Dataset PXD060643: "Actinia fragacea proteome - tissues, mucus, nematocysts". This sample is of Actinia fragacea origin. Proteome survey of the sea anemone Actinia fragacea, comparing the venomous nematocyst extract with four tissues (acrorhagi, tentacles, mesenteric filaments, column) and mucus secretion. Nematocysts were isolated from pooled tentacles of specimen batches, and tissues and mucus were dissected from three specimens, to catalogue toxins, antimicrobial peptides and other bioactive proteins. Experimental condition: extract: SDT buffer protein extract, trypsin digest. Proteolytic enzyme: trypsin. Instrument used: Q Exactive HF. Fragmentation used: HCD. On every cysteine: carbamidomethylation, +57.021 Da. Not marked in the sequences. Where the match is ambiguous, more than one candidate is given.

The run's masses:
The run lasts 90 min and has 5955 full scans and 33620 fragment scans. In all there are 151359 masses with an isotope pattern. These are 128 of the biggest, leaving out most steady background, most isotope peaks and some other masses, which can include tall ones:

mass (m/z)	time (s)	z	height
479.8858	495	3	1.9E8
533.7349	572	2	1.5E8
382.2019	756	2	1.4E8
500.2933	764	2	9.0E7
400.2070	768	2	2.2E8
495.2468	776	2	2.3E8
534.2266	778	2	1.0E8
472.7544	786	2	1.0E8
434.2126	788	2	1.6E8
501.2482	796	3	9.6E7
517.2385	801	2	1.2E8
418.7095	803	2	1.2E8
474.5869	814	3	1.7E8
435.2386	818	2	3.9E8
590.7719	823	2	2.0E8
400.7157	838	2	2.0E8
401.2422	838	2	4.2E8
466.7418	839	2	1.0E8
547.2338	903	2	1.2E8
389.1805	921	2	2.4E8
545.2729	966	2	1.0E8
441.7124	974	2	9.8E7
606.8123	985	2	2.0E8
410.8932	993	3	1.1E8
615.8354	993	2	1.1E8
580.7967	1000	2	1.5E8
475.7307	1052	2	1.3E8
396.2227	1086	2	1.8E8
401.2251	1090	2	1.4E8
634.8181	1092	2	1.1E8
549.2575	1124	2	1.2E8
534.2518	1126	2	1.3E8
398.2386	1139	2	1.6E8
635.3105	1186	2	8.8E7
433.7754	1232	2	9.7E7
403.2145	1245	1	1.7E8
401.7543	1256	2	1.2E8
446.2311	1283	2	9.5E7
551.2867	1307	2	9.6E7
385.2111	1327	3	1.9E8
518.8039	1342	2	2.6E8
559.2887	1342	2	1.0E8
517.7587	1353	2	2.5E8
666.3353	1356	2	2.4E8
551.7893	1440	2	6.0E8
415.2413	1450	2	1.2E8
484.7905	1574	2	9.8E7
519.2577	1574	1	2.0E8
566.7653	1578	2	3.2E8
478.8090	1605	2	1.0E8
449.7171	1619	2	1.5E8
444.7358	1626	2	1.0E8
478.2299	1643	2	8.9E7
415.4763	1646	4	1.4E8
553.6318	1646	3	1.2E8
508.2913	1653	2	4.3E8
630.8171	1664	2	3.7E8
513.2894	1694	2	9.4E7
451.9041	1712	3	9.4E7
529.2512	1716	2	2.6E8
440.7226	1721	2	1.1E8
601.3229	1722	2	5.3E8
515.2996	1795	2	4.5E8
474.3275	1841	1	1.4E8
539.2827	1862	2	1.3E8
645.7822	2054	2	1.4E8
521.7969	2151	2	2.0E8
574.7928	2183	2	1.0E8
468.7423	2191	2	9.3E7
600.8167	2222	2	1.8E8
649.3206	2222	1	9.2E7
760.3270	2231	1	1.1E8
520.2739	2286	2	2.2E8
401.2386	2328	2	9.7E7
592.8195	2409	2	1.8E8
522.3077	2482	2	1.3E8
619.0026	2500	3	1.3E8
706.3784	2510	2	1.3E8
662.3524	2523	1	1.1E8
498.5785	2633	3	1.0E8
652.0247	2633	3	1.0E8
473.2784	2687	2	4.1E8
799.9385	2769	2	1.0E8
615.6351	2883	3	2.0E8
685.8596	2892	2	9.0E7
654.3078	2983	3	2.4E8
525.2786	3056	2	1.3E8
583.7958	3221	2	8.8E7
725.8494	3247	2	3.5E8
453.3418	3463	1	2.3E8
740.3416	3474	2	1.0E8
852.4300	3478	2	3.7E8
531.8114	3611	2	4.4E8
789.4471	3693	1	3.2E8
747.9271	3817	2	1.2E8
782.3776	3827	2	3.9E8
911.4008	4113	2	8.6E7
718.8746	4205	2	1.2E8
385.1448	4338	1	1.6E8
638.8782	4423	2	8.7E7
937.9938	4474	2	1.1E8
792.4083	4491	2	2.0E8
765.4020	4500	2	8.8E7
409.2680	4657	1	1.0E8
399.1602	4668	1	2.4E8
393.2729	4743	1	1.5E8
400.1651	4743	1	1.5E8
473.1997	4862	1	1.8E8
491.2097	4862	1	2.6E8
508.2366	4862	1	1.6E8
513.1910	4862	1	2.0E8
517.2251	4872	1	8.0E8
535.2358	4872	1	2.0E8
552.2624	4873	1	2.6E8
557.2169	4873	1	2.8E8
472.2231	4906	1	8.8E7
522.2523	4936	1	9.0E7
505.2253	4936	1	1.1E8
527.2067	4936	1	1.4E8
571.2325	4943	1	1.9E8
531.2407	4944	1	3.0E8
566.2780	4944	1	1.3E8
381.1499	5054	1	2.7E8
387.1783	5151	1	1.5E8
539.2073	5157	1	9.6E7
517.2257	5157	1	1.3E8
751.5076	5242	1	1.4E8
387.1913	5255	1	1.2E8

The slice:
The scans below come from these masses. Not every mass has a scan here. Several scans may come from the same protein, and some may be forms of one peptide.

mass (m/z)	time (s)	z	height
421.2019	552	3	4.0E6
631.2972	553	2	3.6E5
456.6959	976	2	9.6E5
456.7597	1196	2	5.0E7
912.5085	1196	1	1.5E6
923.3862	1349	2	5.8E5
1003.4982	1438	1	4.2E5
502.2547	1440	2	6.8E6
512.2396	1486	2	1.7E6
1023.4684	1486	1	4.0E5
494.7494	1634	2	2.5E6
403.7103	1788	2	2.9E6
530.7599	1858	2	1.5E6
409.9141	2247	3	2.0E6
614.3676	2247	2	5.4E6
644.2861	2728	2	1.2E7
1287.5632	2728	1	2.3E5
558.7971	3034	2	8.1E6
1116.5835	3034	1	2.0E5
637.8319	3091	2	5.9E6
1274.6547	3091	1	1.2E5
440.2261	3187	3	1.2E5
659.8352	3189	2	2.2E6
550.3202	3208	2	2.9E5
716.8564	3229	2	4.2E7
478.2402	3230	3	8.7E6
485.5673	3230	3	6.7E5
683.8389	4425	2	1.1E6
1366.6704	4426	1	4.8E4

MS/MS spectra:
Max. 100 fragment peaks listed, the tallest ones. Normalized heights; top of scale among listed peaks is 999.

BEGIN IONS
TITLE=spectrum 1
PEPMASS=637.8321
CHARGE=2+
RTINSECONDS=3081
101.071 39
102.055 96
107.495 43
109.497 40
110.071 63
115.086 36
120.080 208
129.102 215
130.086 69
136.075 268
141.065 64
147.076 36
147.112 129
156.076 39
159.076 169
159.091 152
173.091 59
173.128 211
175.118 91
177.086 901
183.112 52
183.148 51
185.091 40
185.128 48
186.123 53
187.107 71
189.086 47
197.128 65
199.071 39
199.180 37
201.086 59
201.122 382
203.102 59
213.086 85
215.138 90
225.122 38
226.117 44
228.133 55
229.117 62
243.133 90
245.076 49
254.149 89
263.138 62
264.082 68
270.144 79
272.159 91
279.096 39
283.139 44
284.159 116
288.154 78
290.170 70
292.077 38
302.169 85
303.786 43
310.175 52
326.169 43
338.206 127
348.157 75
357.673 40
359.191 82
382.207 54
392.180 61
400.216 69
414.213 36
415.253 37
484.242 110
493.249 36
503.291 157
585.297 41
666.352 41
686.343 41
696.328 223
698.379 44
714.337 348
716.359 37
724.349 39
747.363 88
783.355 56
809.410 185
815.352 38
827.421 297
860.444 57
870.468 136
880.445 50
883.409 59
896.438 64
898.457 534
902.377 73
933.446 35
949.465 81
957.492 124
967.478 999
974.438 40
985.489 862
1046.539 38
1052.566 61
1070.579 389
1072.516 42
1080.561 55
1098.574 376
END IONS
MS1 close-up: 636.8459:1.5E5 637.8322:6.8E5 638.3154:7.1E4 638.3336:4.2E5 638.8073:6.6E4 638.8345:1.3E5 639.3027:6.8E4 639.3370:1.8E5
ID: EALRDEIASLSA, probability 99%
From: Major antigen-like (LOC116302485, A0A6P8ILG1, Actinia tenebrosa)
Fragment matches: 177.086 y2; 290.170 y3; 201.086 b2; 585.297 b5; 714.337 b6; 357.673 b6 2+; 827.421 b7; 414.213 b7 2+; 898.457 b8; 985.489 b9; 493.249 b9 2+; 1098.574 b10; 159.076 y2-H2O; 272.159 y3-H2O; 359.191 y4-H2O; 696.328 b6-H2O; 809.410 b7-H2O; 880.445 b8-H2O; 967.478 b9-H2O; 484.242 b9-H2O 2+; 1080.561 b10-H2O; 102.055 a1; 173.091 a2; 686.343 a6; 870.468 a8; 957.492 a9; 1070.579 a10; 173.128 int SL-CO; 183.112 int SL-H2O; 185.128 int AL; 201.122 int SL; 215.138 int EI-CO; 225.122 int EI-H2O; 243.133 int EI; 245.076 int DE; 270.144 int SLS-H2O; 288.154 int SLS

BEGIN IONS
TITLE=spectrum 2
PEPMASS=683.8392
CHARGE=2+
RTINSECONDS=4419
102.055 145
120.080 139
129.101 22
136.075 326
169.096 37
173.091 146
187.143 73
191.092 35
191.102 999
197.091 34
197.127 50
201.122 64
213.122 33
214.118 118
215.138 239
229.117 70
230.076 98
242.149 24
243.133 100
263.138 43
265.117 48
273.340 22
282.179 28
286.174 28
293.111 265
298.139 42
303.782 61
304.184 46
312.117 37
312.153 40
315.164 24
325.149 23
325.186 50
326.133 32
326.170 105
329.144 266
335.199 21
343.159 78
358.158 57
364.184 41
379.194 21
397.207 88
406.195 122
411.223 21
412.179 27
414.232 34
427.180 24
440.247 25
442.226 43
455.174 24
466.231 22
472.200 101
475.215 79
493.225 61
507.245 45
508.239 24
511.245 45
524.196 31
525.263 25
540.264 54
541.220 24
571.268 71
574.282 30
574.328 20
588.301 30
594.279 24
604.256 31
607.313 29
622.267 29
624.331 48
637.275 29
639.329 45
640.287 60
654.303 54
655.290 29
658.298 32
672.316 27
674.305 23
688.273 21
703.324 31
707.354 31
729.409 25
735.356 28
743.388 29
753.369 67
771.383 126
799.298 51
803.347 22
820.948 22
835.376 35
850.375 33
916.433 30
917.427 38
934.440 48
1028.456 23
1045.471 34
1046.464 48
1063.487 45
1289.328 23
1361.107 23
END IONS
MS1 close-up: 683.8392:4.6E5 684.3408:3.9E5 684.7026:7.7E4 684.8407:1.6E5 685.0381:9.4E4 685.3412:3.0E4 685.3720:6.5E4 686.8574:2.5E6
ID: VNDLESLYEITA, probability 99%
From: Major antigen-like (LOC116302485, A0A6P8ILG1, Actinia tenebrosa)
Fragment matches: 191.102 y2; 304.184 y3; 214.118 b2; 329.144 b3; 442.226 b4; 571.268 b5; 658.298 b6; 771.383 b7; 934.440 b8; 1063.487 b9; 173.091 y2-H2O; 286.174 y3-H2O; 197.091 b2-NH3; 312.117 b3-NH3; 640.287 b6-H2O; 753.369 b7-H2O; 916.433 b8-H2O; 917.427 b8-NH3; 1045.471 b9-H2O; 1046.464 b9-NH3; 414.232 a4; 743.388 a7; 187.143 int IT-CO; 197.127 int IT-H2O; 201.122 int SL; 215.138 int IT; 229.117 int DL; 230.076 int ND; 243.133 int LE; 265.117 int YE-CO; 293.111 int YE; 343.159 int NDL; 358.158 int DLE; 364.184 int SLY; 406.195 int LYE; 472.200 int NDLE; 493.225 int ESLY; 507.245 int YEIT; 102.055 Imm-E; 136.075 Imm-Y

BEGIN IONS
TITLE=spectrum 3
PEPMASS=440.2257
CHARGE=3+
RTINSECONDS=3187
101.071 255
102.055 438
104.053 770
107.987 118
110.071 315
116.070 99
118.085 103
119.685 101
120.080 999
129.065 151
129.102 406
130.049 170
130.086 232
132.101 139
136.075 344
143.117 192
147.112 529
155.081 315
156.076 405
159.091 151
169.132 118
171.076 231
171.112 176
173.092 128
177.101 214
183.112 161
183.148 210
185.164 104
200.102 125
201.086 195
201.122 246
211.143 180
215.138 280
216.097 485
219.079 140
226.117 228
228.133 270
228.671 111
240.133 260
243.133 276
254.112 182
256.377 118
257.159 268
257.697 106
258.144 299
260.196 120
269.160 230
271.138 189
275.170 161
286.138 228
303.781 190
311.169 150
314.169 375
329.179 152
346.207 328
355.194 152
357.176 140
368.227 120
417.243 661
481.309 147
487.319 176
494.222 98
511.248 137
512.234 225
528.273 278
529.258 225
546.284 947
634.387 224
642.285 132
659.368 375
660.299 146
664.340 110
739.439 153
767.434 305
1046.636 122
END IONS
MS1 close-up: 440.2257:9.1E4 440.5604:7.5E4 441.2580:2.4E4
ID: TNLEAMLEAAQK, probability 99%
From: Major antigen-like (LOC116302485, A0A6P8ILG1, Actinia tenebrosa)
Fragment matches: 147.112 y1; 275.170 y2; 346.207 y3; 417.243 y4; 546.284 y5; 659.368 y6; 216.097 b2; 329.179 b3; 529.258 b5; 660.299 b6; 129.102 y1-H2O; 130.086 y1-NH3; 257.159 y2-H2O; 258.144 y2-NH3; 528.273 y5-H2O; 311.169 b3-H2O; 511.248 b5-H2O; 512.234 b5-NH3; 642.285 b6-H2O; 271.138 int AAQ; 314.169 int LEA; 357.176 int NLE; 101.071 Imm-Q; 102.055 Imm-E; 104.053 Imm-M

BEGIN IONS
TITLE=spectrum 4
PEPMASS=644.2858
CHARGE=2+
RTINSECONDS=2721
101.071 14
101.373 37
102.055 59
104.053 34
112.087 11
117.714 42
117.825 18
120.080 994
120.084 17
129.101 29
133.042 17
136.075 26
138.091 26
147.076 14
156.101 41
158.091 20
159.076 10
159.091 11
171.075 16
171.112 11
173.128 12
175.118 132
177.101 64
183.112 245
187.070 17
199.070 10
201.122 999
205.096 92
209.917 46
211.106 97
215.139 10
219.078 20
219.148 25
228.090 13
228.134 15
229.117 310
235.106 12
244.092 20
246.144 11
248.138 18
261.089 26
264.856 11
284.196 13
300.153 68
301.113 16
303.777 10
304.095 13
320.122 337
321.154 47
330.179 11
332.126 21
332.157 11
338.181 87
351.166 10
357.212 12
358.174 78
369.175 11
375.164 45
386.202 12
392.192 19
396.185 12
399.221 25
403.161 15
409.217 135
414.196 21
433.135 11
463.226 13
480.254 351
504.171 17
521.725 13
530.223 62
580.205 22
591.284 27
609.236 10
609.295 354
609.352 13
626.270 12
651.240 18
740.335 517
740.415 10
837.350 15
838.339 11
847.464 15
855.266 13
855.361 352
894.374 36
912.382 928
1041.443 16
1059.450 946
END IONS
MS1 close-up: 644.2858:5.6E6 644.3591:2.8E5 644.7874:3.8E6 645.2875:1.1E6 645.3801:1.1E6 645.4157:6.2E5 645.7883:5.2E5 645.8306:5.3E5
ID: EVFGDMEAAYR, probability 99%
From: Major antigen-like (LOC116302485, A0A6P8ILG1, Actinia tenebrosa)
Fragment matches: 175.118 y1; 338.181 y2; 409.217 y3; 480.254 y4; 609.295 y5; 740.335 y6; 855.361 y7; 912.382 y8; 1059.450 y9; 530.223 y9 2+; 229.117 b2; 158.091 y1-NH3; 321.154 y2-NH3; 392.192 y3-NH3; 463.226 y4-NH3; 591.284 y5-H2O; 837.350 y7-H2O; 838.339 y7-NH3; 894.374 y8-H2O; 1041.443 y9-H2O; 211.106 b2-H2O; 358.174 b3-H2O; 102.055 a1; 201.122 a2; 177.101 int FG-CO; 205.096 int FG; 235.106 int AY; 261.089 int ME; 304.095 int GDM; 320.122 int FGD; 332.126 int MEA; 403.161 int MEAA; 433.135 int GDME; 104.053 Imm-M; 112.087 Imm-R-NH3; 120.080 Imm-F; 136.075 Imm-Y

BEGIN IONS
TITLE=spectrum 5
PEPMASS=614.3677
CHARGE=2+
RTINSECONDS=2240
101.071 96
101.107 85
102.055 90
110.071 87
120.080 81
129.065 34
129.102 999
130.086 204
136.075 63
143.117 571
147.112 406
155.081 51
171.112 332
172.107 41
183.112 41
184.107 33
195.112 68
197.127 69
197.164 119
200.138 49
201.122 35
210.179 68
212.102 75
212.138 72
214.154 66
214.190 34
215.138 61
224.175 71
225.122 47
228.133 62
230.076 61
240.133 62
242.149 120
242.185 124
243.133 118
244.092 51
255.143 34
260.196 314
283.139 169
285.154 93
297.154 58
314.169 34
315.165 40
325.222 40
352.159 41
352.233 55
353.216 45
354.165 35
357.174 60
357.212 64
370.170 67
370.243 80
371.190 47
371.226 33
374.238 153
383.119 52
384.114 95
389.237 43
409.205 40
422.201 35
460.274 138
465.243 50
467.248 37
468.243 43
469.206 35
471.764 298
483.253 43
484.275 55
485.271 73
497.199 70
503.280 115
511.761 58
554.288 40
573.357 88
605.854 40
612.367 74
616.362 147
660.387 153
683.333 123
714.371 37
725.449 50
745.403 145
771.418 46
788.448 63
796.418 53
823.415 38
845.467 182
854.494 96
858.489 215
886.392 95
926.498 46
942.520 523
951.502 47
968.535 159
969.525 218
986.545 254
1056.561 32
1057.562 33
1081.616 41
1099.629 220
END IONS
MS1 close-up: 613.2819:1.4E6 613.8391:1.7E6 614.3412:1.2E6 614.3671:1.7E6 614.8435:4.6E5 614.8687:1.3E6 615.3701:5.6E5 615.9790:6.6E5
ID: KLQLEIENLK, probability 99%
From: Major antigen-like (LOC116302485, A0A6P8ILG1, Actinia tenebrosa)
Fragment matches: 147.112 y1; 260.196 y2; 374.238 y3; 503.280 y4; 616.362 y5; 745.403 y6; 858.489 y7; 986.545 y8; 1099.629 y9; 242.185 b2; 370.243 b3; 612.367 b5; 725.449 b6; 854.494 b7; 968.535 b8; 1081.616 b9; 129.102 y1-H2O; 130.086 y1-NH3; 357.212 y3-NH3; 485.271 y4-H2O; 969.525 y8-NH3; 224.175 b2-H2O; 352.233 b3-H2O; 353.216 b3-NH3; 951.502 b8-NH3; 101.107 a1; 214.190 a2; 605.854 precursor-NH3 2+; 357.174 int IEN; 371.190 int QLE; 484.275 int LQLE; 101.071 Imm-Q; 102.055 Imm-E

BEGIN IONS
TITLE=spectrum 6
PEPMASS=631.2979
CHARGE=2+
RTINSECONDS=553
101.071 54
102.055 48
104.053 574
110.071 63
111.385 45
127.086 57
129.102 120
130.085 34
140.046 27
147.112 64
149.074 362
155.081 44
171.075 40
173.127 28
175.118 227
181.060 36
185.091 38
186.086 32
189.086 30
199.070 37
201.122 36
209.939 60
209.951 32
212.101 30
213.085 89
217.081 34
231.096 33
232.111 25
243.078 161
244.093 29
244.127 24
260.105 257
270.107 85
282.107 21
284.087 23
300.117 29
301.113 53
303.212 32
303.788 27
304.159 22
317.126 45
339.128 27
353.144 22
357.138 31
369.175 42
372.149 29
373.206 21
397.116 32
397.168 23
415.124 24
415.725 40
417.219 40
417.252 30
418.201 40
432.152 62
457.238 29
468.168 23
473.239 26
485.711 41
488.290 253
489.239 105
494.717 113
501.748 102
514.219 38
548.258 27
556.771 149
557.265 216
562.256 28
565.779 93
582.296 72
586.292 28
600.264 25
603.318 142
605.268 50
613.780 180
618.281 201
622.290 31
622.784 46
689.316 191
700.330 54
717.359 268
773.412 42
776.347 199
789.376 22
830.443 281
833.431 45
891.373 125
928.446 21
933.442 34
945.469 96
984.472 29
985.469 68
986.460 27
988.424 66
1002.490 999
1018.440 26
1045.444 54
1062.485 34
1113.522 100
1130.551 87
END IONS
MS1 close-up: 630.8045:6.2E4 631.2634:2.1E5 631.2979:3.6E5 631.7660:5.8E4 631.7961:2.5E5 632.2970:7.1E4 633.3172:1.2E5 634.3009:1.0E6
ID: MQGDLNDANKR, probability 99%
From: Major antigen-like (LOC116302485, A0A6P8ILG1, Actinia tenebrosa)
Fragment matches: 175.118 y1; 303.212 y2; 417.252 y3; 488.290 y4; 603.318 y5; 717.359 y6; 830.443 y7; 415.725 y7 2+; 945.469 y8; 473.239 y8 2+; 1002.490 y9; 501.748 y9 2+; 1130.551 y10; 565.779 y10 2+; 260.105 b2; 317.126 b3; 432.152 b4; 586.292 y5-NH3; 700.330 y6-NH3; 928.446 y8-NH3; 984.472 y9-H2O; 985.469 y9-NH3; 1113.522 y10-NH3; 556.771 y10-H2O 2+; 557.265 y10-NH3 2+; 243.078 b2-NH3; 415.124 b4-NH3; 232.111 a2; 622.290 precursor-H2O 2+; 622.784 precursor-NH3 2+; 186.086 int QG; 301.113 int QGD; 101.071 Imm-Q; 104.053 Imm-M

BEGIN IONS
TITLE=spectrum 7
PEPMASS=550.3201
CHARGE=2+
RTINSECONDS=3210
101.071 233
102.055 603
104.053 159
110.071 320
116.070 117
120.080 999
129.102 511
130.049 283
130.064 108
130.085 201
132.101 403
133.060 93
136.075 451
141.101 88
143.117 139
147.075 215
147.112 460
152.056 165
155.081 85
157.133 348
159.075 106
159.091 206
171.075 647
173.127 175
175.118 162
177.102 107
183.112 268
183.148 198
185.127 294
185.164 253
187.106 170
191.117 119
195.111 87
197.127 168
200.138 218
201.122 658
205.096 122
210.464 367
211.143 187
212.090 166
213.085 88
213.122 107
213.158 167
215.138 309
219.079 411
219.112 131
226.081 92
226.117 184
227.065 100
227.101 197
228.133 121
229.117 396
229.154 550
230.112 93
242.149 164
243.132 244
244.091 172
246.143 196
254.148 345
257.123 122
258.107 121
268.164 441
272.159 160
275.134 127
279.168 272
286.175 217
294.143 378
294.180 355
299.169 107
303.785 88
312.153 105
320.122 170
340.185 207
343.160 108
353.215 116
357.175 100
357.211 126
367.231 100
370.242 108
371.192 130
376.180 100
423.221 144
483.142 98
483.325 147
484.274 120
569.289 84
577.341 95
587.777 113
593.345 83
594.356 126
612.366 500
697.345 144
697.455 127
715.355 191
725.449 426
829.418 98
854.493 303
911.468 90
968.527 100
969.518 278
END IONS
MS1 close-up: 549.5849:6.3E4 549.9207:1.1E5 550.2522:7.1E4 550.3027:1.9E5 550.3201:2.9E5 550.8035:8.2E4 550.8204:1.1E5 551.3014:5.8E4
Compared with scan 5, the neutral mass is about 128.10 Da lighter. Recurring here: that scan's b3, b5, b6, b7 and b8. Moved by the same mass: that scan's y2 to 132.101 (y1 here), y3 to 246.143 (y2 here).
ID: KLQLEIENL, probability 90%
From: Major antigen-like (LOC116302485, A0A6P8ILG1, Actinia tenebrosa)
Fragment matches: 132.101 y1; 246.143 y2; 370.242 b3; 483.325 b4; 612.366 b5; 725.449 b6; 854.493 b7; 968.527 b8; 228.133 y2-H2O; 229.117 y2-NH3; 357.175 y3-H2O; 353.215 b3-NH3; 594.356 b5-H2O; 697.455 a6; 101.071 Imm-Q; 102.055 Imm-E

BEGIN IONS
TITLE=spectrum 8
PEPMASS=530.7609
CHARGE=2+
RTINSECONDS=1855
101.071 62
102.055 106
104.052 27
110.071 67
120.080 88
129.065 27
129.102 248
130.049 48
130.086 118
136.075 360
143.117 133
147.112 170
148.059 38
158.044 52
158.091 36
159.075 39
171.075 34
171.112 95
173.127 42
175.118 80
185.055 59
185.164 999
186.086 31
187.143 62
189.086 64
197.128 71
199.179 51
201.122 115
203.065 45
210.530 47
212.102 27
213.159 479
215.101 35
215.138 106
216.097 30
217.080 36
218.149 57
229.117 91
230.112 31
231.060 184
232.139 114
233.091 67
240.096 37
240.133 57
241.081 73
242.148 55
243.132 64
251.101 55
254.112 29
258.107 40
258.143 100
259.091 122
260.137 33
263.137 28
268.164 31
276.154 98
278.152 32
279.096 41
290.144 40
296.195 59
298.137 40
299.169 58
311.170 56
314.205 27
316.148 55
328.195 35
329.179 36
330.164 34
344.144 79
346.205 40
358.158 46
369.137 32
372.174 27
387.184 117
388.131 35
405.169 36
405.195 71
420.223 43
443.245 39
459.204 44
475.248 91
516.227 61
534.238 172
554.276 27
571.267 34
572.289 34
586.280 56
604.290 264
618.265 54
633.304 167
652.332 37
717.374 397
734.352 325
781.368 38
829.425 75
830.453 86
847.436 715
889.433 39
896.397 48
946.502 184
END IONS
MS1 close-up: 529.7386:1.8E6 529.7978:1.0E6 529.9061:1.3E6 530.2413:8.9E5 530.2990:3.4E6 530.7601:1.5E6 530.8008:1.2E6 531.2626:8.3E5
ID: N(deam)DILEEQAK, probability 98%
From: Major antigen-like (LOC116302485, A0A6P8ILG1, Actinia tenebrosa)
Fragment matches: 147.112 y1; 218.149 y2; 346.205 y3; 475.248 y4; 604.290 y5; 717.374 y6; 830.453 y7; 231.060 b2; 344.144 b3; 129.102 y1-H2O; 130.086 y1-NH3; 201.122 y2-NH3; 328.195 y3-H2O; 329.179 y3-NH3; 896.397 b8-H2O; 203.065 a2; 316.148 a3; 101.071 Imm-Q; 102.055 Imm-E

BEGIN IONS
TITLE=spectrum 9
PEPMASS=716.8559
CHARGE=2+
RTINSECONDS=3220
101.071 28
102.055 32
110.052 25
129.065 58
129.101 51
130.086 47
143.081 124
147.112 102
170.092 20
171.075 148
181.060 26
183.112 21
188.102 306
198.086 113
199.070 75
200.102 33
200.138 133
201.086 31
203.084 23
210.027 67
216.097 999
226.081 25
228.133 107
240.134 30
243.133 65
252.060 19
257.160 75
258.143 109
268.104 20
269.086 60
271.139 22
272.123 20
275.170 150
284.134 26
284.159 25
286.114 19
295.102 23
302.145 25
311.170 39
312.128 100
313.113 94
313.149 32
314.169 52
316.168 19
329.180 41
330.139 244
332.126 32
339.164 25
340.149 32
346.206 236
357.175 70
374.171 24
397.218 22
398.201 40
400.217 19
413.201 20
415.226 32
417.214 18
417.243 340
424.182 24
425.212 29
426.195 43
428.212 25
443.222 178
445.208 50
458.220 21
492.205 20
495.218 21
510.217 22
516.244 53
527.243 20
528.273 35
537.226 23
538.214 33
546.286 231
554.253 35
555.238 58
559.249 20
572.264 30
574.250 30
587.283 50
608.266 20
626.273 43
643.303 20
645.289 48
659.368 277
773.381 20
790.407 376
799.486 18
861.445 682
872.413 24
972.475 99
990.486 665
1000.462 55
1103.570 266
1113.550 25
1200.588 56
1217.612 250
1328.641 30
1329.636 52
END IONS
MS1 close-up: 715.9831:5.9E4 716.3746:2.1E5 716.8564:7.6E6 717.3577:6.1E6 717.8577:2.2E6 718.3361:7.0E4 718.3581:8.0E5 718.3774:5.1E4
Against scan 3, the neutral mass is about 114.04 Da heavier. The peaks in common include that scan's y1, y2, y3, y4, y5 and y6. Shifted by that mass: that scan's b2 to 330.139 (b3 here), b3 to 443.222 (b4 here), b5 to 643.303 (b6 here).
ID: NTNLEAMLEAAQK, probability 99%
From: Major antigen-like (LOC116302485, A0A6P8ILG1, Actinia tenebrosa)
Fragment matches: 147.112 y1; 275.170 y2; 346.206 y3; 417.243 y4; 546.286 y5; 659.368 y6; 790.407 y7; 861.445 y8; 990.486 y9; 1103.570 y10; 1217.612 y11; 216.097 b2; 330.139 b3; 443.222 b4; 572.264 b5; 643.303 b6; 129.101 y1-H2O; 130.086 y1-NH3; 257.160 y2-H2O; 258.143 y2-NH3; 329.180 y3-NH3; 400.217 y4-NH3; 528.273 y5-H2O; 773.381 y7-NH3; 972.475 y9-H2O; 1200.588 y11-NH3; 198.086 b2-H2O; 199.070 b2-NH3; 312.128 b3-H2O; 313.113 b3-NH3; 425.212 b4-H2O; 426.195 b4-NH3; 554.253 b5-H2O; 555.238 b5-NH3; 626.273 b6-NH3; 188.102 a2; 302.145 a3; 415.226 a4; 143.081 int AA; 200.102 int AQ; 200.138 int NL-CO; 201.086 int EA; 203.084 int AM; 228.133 int NL; 243.133 int LE; 271.139 int AAQ; 272.123 int EAA; 314.169 int LEA; 316.168 int AML; 332.126 int EAM; 339.164 int NLE-H2O; 357.175 int NLE; 374.171 int MLE; 428.212 int NLEA; 445.208 int LEAM; 458.220 int TNLE; 101.071 Imm-Q; 102.055 Imm-E

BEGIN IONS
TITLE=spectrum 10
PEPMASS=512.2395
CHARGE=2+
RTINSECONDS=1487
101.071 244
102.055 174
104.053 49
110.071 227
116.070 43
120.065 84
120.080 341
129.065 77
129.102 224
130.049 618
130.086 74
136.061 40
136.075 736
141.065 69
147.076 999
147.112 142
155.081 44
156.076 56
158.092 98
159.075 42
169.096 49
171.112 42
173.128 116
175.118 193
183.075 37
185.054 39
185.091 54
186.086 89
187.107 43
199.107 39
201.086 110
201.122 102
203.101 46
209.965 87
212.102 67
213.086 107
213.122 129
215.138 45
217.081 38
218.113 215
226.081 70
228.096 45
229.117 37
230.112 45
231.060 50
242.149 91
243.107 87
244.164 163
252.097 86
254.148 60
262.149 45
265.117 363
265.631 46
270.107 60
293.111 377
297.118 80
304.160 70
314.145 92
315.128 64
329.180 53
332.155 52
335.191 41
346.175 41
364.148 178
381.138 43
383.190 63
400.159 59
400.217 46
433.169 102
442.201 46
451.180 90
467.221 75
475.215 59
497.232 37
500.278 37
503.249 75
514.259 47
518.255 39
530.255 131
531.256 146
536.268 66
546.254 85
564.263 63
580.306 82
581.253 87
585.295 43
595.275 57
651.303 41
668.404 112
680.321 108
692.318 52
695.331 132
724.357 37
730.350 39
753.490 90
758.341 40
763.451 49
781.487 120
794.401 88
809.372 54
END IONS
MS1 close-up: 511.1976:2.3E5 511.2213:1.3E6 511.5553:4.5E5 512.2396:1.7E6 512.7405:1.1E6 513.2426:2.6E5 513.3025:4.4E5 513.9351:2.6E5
ID: YEASLQNAQ, probability 99%
From: Major antigen-like (LOC116302485, A0A6P8ILG1, Actinia tenebrosa)
Fragment matches: 147.076 y1; 218.113 y2; 332.155 y3; 293.111 b2; 364.148 b3; 451.180 b4; 564.263 b5; 692.318 b6; 129.065 y1-H2O; 130.049 y1-NH3; 201.086 y2-NH3; 314.145 y3-H2O; 315.128 y3-NH3; 442.201 y4-H2O; 433.169 b4-H2O; 546.254 b5-H2O; 265.117 a2; 536.268 a5; 329.180 int SLQ; 400.217 int ASLQ; 101.071 Imm-Q; 102.055 Imm-E; 136.075 Imm-Y

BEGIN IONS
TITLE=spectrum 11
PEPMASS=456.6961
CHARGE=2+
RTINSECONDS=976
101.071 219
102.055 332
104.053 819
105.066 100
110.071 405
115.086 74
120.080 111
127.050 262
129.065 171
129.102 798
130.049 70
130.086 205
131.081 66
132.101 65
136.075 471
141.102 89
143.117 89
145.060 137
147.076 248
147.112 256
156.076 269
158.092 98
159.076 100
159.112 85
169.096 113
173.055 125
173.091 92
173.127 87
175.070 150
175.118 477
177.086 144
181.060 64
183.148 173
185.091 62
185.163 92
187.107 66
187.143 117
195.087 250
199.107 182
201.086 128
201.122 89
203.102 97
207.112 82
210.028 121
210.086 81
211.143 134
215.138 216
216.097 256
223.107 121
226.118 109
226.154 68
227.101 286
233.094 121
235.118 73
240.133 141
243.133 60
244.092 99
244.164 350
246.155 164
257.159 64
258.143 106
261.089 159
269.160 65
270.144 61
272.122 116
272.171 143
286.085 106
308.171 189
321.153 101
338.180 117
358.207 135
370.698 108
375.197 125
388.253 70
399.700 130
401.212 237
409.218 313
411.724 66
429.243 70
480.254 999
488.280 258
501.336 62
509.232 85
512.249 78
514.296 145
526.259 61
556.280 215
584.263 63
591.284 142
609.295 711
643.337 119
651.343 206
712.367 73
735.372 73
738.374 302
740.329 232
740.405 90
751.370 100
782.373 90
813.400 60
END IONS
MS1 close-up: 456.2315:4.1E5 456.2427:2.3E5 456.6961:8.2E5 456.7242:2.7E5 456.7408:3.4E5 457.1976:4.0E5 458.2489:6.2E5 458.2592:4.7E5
Compared with scan 4, the neutral mass is about 375.18 Da lighter. The peaks in common include scan 4's y1, y2, y3, y4, y5 and y6.
ID: GDMEAAYR, probability 99%
From: Major antigen-like (LOC116302485, A0A6P8ILG1, Actinia tenebrosa)
Fragment matches: 175.118 y1; 338.180 y2; 409.218 y3; 480.254 y4; 609.295 y5; 740.329 y6; 173.055 b2; 158.092 y1-NH3; 321.153 y2-NH3; 591.284 y5-H2O; 286.085 b3-H2O; 145.060 a2; 272.122 int EAA; 102.055 Imm-E; 104.053 Imm-M; 136.075 Imm-Y

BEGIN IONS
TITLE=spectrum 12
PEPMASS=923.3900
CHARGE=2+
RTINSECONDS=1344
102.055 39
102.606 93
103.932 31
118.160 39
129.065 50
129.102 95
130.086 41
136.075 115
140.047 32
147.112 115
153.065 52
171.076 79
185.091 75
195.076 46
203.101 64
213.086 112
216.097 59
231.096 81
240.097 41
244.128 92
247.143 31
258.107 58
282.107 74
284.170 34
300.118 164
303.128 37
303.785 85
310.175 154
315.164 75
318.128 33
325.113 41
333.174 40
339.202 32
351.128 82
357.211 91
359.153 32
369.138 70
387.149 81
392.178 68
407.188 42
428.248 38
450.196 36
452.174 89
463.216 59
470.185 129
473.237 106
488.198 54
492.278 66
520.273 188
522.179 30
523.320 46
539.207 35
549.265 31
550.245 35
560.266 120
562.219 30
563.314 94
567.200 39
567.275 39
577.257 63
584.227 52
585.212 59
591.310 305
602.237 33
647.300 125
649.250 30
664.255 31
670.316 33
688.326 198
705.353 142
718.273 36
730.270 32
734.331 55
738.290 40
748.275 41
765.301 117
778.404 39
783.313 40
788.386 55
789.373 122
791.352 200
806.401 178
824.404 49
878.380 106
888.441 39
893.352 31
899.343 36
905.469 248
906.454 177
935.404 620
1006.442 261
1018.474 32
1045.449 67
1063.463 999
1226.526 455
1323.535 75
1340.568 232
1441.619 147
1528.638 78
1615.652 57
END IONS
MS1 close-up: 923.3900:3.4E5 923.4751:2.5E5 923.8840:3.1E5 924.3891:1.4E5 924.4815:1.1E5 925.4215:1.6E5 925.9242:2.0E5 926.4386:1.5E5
ID: ETSSTNYGAGSGSSSYYK, probability 99%
From: Major antigen-like (LOC116302485, A0A6P8ILG1, Actinia tenebrosa)
Fragment matches: 147.112 y1; 310.175 y2; 473.237 y3; 560.266 y4; 647.300 y5; 734.331 y6; 791.352 y7; 878.380 y8; 935.404 y9; 1006.442 y10; 1063.463 y11; 1226.526 y12; 1340.568 y13; 1441.619 y14; 1528.638 y15; 231.096 b2; 318.128 b3; 783.313 b7; 129.102 y1-H2O; 130.086 y1-NH3; 1045.449 y11-H2O; 1323.535 y13-NH3; 213.086 b2-H2O; 300.118 b3-H2O; 387.149 b4-H2O; 488.198 b5-H2O; 602.237 b6-H2O; 765.301 b7-H2O; 893.352 b9-H2O; 102.055 a1; 203.101 a2; 129.065 int GA; 216.097 int TN; 303.128 int STN; 136.075 Imm-Y

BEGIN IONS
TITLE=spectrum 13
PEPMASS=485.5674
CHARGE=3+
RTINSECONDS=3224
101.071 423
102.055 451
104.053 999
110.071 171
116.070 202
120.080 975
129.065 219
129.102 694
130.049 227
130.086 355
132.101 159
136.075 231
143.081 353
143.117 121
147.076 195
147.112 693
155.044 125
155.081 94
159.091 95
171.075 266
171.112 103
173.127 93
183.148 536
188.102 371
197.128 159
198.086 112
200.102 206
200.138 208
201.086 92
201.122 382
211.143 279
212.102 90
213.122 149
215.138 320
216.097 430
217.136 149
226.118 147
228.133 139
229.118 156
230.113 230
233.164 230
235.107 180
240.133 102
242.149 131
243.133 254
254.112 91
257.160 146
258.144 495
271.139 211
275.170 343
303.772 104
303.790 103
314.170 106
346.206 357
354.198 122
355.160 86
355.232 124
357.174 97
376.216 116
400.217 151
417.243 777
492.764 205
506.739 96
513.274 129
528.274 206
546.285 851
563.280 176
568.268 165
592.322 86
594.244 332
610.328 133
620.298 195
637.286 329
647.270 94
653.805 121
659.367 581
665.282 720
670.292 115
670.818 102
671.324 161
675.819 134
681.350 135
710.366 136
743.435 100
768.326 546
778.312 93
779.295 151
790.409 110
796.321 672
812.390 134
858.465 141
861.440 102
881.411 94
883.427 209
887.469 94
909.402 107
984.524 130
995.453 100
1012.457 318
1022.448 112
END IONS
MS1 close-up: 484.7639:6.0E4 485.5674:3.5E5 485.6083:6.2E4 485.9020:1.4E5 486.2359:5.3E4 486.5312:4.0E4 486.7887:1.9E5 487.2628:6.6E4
Relative to scan 9, the neutral mass is about 21.98 Da heavier. Recurring here: that scan's y1, y2, y3, y4, y5, y6, y7 and y8. Moved by the same mass: scan 9's b5 to 594.244, b6 to 665.282, y9 to 1012.457.
ID: NTNLEAMLEAAQK + a sodium ion in place of a proton (+21.982 Da) (site open), probability 90%
From: Major antigen-like (LOC116302485, A0A6P8ILG1, Actinia tenebrosa)
Fragment matches: 147.112 y1; 275.170 y2; 346.206 y3; 417.243 y4; 546.285 y5; 659.367 y6; 790.409 y7; 861.440 y8; 1012.457 y9; 506.739 y9 2+; 563.280 y10 2+; 620.298 y11 2+; 670.818 y12 2+; 216.097 b2; 594.244 b5; 665.282 b6; 796.321 b7; 909.402 b8; 129.102 y1-H2O; 130.086 y1-NH3; 257.160 y2-H2O; 258.144 y2-NH3; 400.217 y4-NH3; 528.274 y5-H2O; 995.453 y9-NH3; 198.086 b2-H2O; 647.270 b6-H2O; 778.312 b7-H2O; 779.295 b7-NH3; 188.102 a2; 637.286 a6; 768.326 a7; 881.411 a8; 143.081 int AA; 200.102 int AQ; 200.138 int NL-CO; 201.086 int EA; 215.138 int LE-CO; 228.133 int NL; 243.133 int LE; 271.139 int AAQ; 314.170 int LEA; 101.071 Imm-Q; 102.055 Imm-E; 104.053 Imm-M; 671.324 y12 2+ isotope

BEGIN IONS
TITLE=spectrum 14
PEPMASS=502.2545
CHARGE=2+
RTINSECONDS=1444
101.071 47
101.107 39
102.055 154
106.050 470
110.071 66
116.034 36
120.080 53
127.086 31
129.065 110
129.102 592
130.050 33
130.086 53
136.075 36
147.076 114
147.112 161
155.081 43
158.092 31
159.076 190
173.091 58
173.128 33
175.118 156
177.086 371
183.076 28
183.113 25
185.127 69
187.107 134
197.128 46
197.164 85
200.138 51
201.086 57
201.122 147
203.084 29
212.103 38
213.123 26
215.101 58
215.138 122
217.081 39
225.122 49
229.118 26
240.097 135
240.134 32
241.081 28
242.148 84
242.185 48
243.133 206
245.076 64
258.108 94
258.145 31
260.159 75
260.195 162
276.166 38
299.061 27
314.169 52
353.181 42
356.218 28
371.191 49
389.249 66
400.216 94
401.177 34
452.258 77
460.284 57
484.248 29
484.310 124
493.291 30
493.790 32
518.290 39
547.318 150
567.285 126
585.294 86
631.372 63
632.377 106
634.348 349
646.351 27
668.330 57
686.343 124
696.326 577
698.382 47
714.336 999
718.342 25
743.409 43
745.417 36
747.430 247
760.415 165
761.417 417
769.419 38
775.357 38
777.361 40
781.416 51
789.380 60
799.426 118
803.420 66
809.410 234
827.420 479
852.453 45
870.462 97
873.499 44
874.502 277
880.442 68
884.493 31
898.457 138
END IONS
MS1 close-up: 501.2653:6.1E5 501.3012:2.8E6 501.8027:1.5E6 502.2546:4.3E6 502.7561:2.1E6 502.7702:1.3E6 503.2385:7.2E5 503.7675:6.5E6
Against scan 1, this peptide measures about 271.16 Da lighter. Shared peaks include scan 1's b2, b5, b6, b7 and b8.
ID: EALRDEIAS, probability 99%
From: Major antigen-like (LOC116302485, A0A6P8ILG1, Actinia tenebrosa)
Fragment matches: 106.050 y1; 177.086 y2; 803.420 y7; 201.086 b2; 314.169 b3; 585.294 b5; 714.336 b6; 827.420 b7; 898.457 b8; 159.076 y2-H2O; 183.076 b2-H2O; 452.258 b4-H2O; 567.285 b5-H2O; 696.326 b6-H2O; 809.410 b7-H2O; 880.442 b8-H2O; 102.055 a1; 173.091 a2; 686.343 a6; 799.426 a7; 870.462 a8; 401.177 int RDE

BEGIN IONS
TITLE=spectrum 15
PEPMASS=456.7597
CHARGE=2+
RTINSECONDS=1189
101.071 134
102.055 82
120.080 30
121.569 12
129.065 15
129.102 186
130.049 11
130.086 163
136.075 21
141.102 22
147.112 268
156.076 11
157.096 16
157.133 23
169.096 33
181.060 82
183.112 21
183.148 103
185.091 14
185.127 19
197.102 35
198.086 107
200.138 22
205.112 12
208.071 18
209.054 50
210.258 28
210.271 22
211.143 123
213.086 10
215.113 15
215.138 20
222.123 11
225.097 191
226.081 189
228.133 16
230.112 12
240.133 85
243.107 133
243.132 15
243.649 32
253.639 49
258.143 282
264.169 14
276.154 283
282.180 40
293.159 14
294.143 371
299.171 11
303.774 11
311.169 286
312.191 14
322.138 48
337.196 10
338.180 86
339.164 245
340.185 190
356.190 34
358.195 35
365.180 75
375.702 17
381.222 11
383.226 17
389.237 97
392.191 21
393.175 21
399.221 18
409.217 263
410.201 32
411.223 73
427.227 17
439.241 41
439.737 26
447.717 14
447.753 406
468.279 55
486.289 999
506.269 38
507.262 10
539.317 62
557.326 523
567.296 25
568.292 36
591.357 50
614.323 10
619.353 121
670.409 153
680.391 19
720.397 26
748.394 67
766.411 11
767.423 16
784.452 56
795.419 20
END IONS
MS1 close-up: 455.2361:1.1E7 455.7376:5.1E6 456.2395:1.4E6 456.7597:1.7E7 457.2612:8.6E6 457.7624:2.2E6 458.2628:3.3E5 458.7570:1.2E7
ID: QNIAPLEK, probability 99%
From: Major antigen-like (LOC116302485, A0A6P8ILG1, Actinia tenebrosa)
Fragment matches: 147.112 y1; 276.154 y2; 389.237 y3; 486.289 y4; 243.649 y4 2+; 557.326 y5; 670.409 y6; 784.452 y7; 243.107 b2; 356.190 b3; 427.227 b4; 766.411 b7; 129.102 y1-H2O; 130.086 y1-NH3; 258.143 y2-H2O; 468.279 y4-H2O; 539.317 y5-H2O; 767.423 y7-NH3; 225.097 b2-H2O; 226.081 b2-NH3; 338.180 b3-H2O; 339.164 b3-NH3; 409.217 b4-H2O; 410.201 b4-NH3; 506.269 b5-H2O; 619.353 b6-H2O; 748.394 b7-H2O; 101.071 a1; 215.113 a2; 447.753 precursor-H2O 2+; 141.102 int AP-CO; 157.133 int IA-CO; 169.096 int AP; 183.148 int PL-CO; 185.127 int IA; 200.138 int NI-CO; 211.143 int PL; 215.138 int LE-CO; 228.133 int NI; 243.132 int LE; 282.180 int IAP; 299.171 int NIA; 340.185 int PLE; 411.223 int APLE; 102.055 Imm-E

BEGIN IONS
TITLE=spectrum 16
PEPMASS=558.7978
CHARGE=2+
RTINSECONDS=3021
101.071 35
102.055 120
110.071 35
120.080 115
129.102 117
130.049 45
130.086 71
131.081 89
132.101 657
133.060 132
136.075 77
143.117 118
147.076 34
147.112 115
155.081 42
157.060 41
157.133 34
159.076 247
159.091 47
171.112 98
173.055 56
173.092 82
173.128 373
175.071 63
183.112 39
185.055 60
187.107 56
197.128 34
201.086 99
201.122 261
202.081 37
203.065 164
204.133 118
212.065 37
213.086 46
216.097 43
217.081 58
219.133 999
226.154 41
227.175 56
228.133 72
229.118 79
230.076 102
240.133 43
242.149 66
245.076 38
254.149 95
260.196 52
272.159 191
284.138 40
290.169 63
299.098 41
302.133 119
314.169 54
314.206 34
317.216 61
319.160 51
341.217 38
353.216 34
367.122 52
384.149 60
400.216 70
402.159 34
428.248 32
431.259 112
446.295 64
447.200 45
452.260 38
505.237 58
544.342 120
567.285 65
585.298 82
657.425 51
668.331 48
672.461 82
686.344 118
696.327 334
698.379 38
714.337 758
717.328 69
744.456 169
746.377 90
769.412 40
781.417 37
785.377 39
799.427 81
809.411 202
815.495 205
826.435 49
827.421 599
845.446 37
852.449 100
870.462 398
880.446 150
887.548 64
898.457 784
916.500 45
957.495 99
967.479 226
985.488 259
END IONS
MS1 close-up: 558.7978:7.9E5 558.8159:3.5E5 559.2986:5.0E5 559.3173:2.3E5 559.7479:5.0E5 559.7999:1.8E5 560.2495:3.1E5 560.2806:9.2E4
Against scan 14, this peptide measures about 113.09 Da heavier. The peaks in common include that scan's b2, b3, b5, b6, b7 and b8. Moved by the same mass: scan 14's y1 to 219.133 (y2 here), y2 to 290.169 (y3 here), y7 to 916.500 (y8 here).
ID: EALRDEIASL, probability 99%
From: Major antigen-like (LOC116302485, A0A6P8ILG1, Actinia tenebrosa)
Fragment matches: 132.101 y1; 219.133 y2; 290.169 y3; 916.500 y8; 201.086 b2; 314.169 b3; 585.298 b5; 714.337 b6; 827.421 b7; 898.457 b8; 985.488 b9; 201.122 y2-H2O; 272.159 y3-H2O; 452.260 b4-H2O; 567.285 b5-H2O; 696.327 b6-H2O; 809.411 b7-H2O; 880.446 b8-H2O; 967.479 b9-H2O; 102.055 a1; 173.092 a2; 686.344 a6; 799.427 a7; 870.462 a8; 957.495 a9; 131.081 int AS-CO; 159.076 int AS; 217.081 int DE-CO; 245.076 int DE

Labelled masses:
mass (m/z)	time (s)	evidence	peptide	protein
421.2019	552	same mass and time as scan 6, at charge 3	MQGDLNDANKR	Major antigen-like (A0A6P8ILG1)
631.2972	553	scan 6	MQGDLNDANKR	Major antigen-like (A0A6P8ILG1)
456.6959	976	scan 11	GDMEAAYR	Major antigen-like (A0A6P8ILG1)
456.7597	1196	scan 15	QNIAPLEK	Major antigen-like (A0A6P8ILG1)
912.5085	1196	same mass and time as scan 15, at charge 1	QNIAPLEK	Major antigen-like (A0A6P8ILG1)
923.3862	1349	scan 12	ETSSTNYGAGSGSSSYYK	Major antigen-like (A0A6P8ILG1)
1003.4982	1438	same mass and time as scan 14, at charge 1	EALRDEIAS	Major antigen-like (A0A6P8ILG1)
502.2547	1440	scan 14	EALRDEIAS	Major antigen-like (A0A6P8ILG1)
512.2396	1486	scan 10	YEASLQNAQ	Major antigen-like (A0A6P8ILG1)
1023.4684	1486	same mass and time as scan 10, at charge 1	YEASLQNAQ	Major antigen-like (A0A6P8ILG1)
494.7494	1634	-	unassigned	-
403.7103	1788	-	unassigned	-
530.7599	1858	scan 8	N(deam)DILEEQAK	Major antigen-like (A0A6P8ILG1)
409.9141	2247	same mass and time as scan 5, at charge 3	KLQLEIENLK	Major antigen-like (A0A6P8ILG1)
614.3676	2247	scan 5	KLQLEIENLK	Major antigen-like (A0A6P8ILG1)
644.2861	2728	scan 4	EVFGDMEAAYR	Major antigen-like (A0A6P8ILG1)
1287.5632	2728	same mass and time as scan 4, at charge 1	EVFGDMEAAYR	Major antigen-like (A0A6P8ILG1)
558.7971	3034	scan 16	EALRDEIASL	Major antigen-like (A0A6P8ILG1)
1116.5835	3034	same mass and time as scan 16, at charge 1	EALRDEIASL	Major antigen-like (A0A6P8ILG1)
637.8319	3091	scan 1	EALRDEIASLSA	Major antigen-like (A0A6P8ILG1)
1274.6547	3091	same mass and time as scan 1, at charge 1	EALRDEIASLSA	Major antigen-like (A0A6P8ILG1)
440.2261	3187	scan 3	TNLEAMLEAAQK	Major antigen-like (A0A6P8ILG1)
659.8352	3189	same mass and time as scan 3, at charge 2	TNLEAMLEAAQK	Major antigen-like (A0A6P8ILG1)
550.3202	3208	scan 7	KLQLEIENL	Major antigen-like (A0A6P8ILG1)
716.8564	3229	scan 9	NTNLEAMLEAAQK	Major antigen-like (A0A6P8ILG1)
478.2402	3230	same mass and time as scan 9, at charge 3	NTNLEAMLEAAQK	Major antigen-like (A0A6P8ILG1)
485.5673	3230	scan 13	NTNLEAMLEAAQK with a sodium ion in place of a proton (+21.982 Da) (unlocalised)	Major antigen-like (A0A6P8ILG1)
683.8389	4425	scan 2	VNDLESLYEITA	Major antigen-like (A0A6P8ILG1)
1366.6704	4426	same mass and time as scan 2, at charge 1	VNDLESLYEITA	Major antigen-like (A0A6P8ILG1)

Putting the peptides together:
- Scans 1, 2, 3, 4, 5, 6, 7, 8, 9, 10, 11, 12, 13, 14, 15 and 16: 15 peptides of Major antigen-like (LOC116302485, A0A6P8ILG1, Actinia tenebrosa). These scans cover residues 16-33, 60-70, 89-98, 212-223, 253-261, 460-471, 479-486, 516-528, 607-615 and 617-627 of its 2835 residues.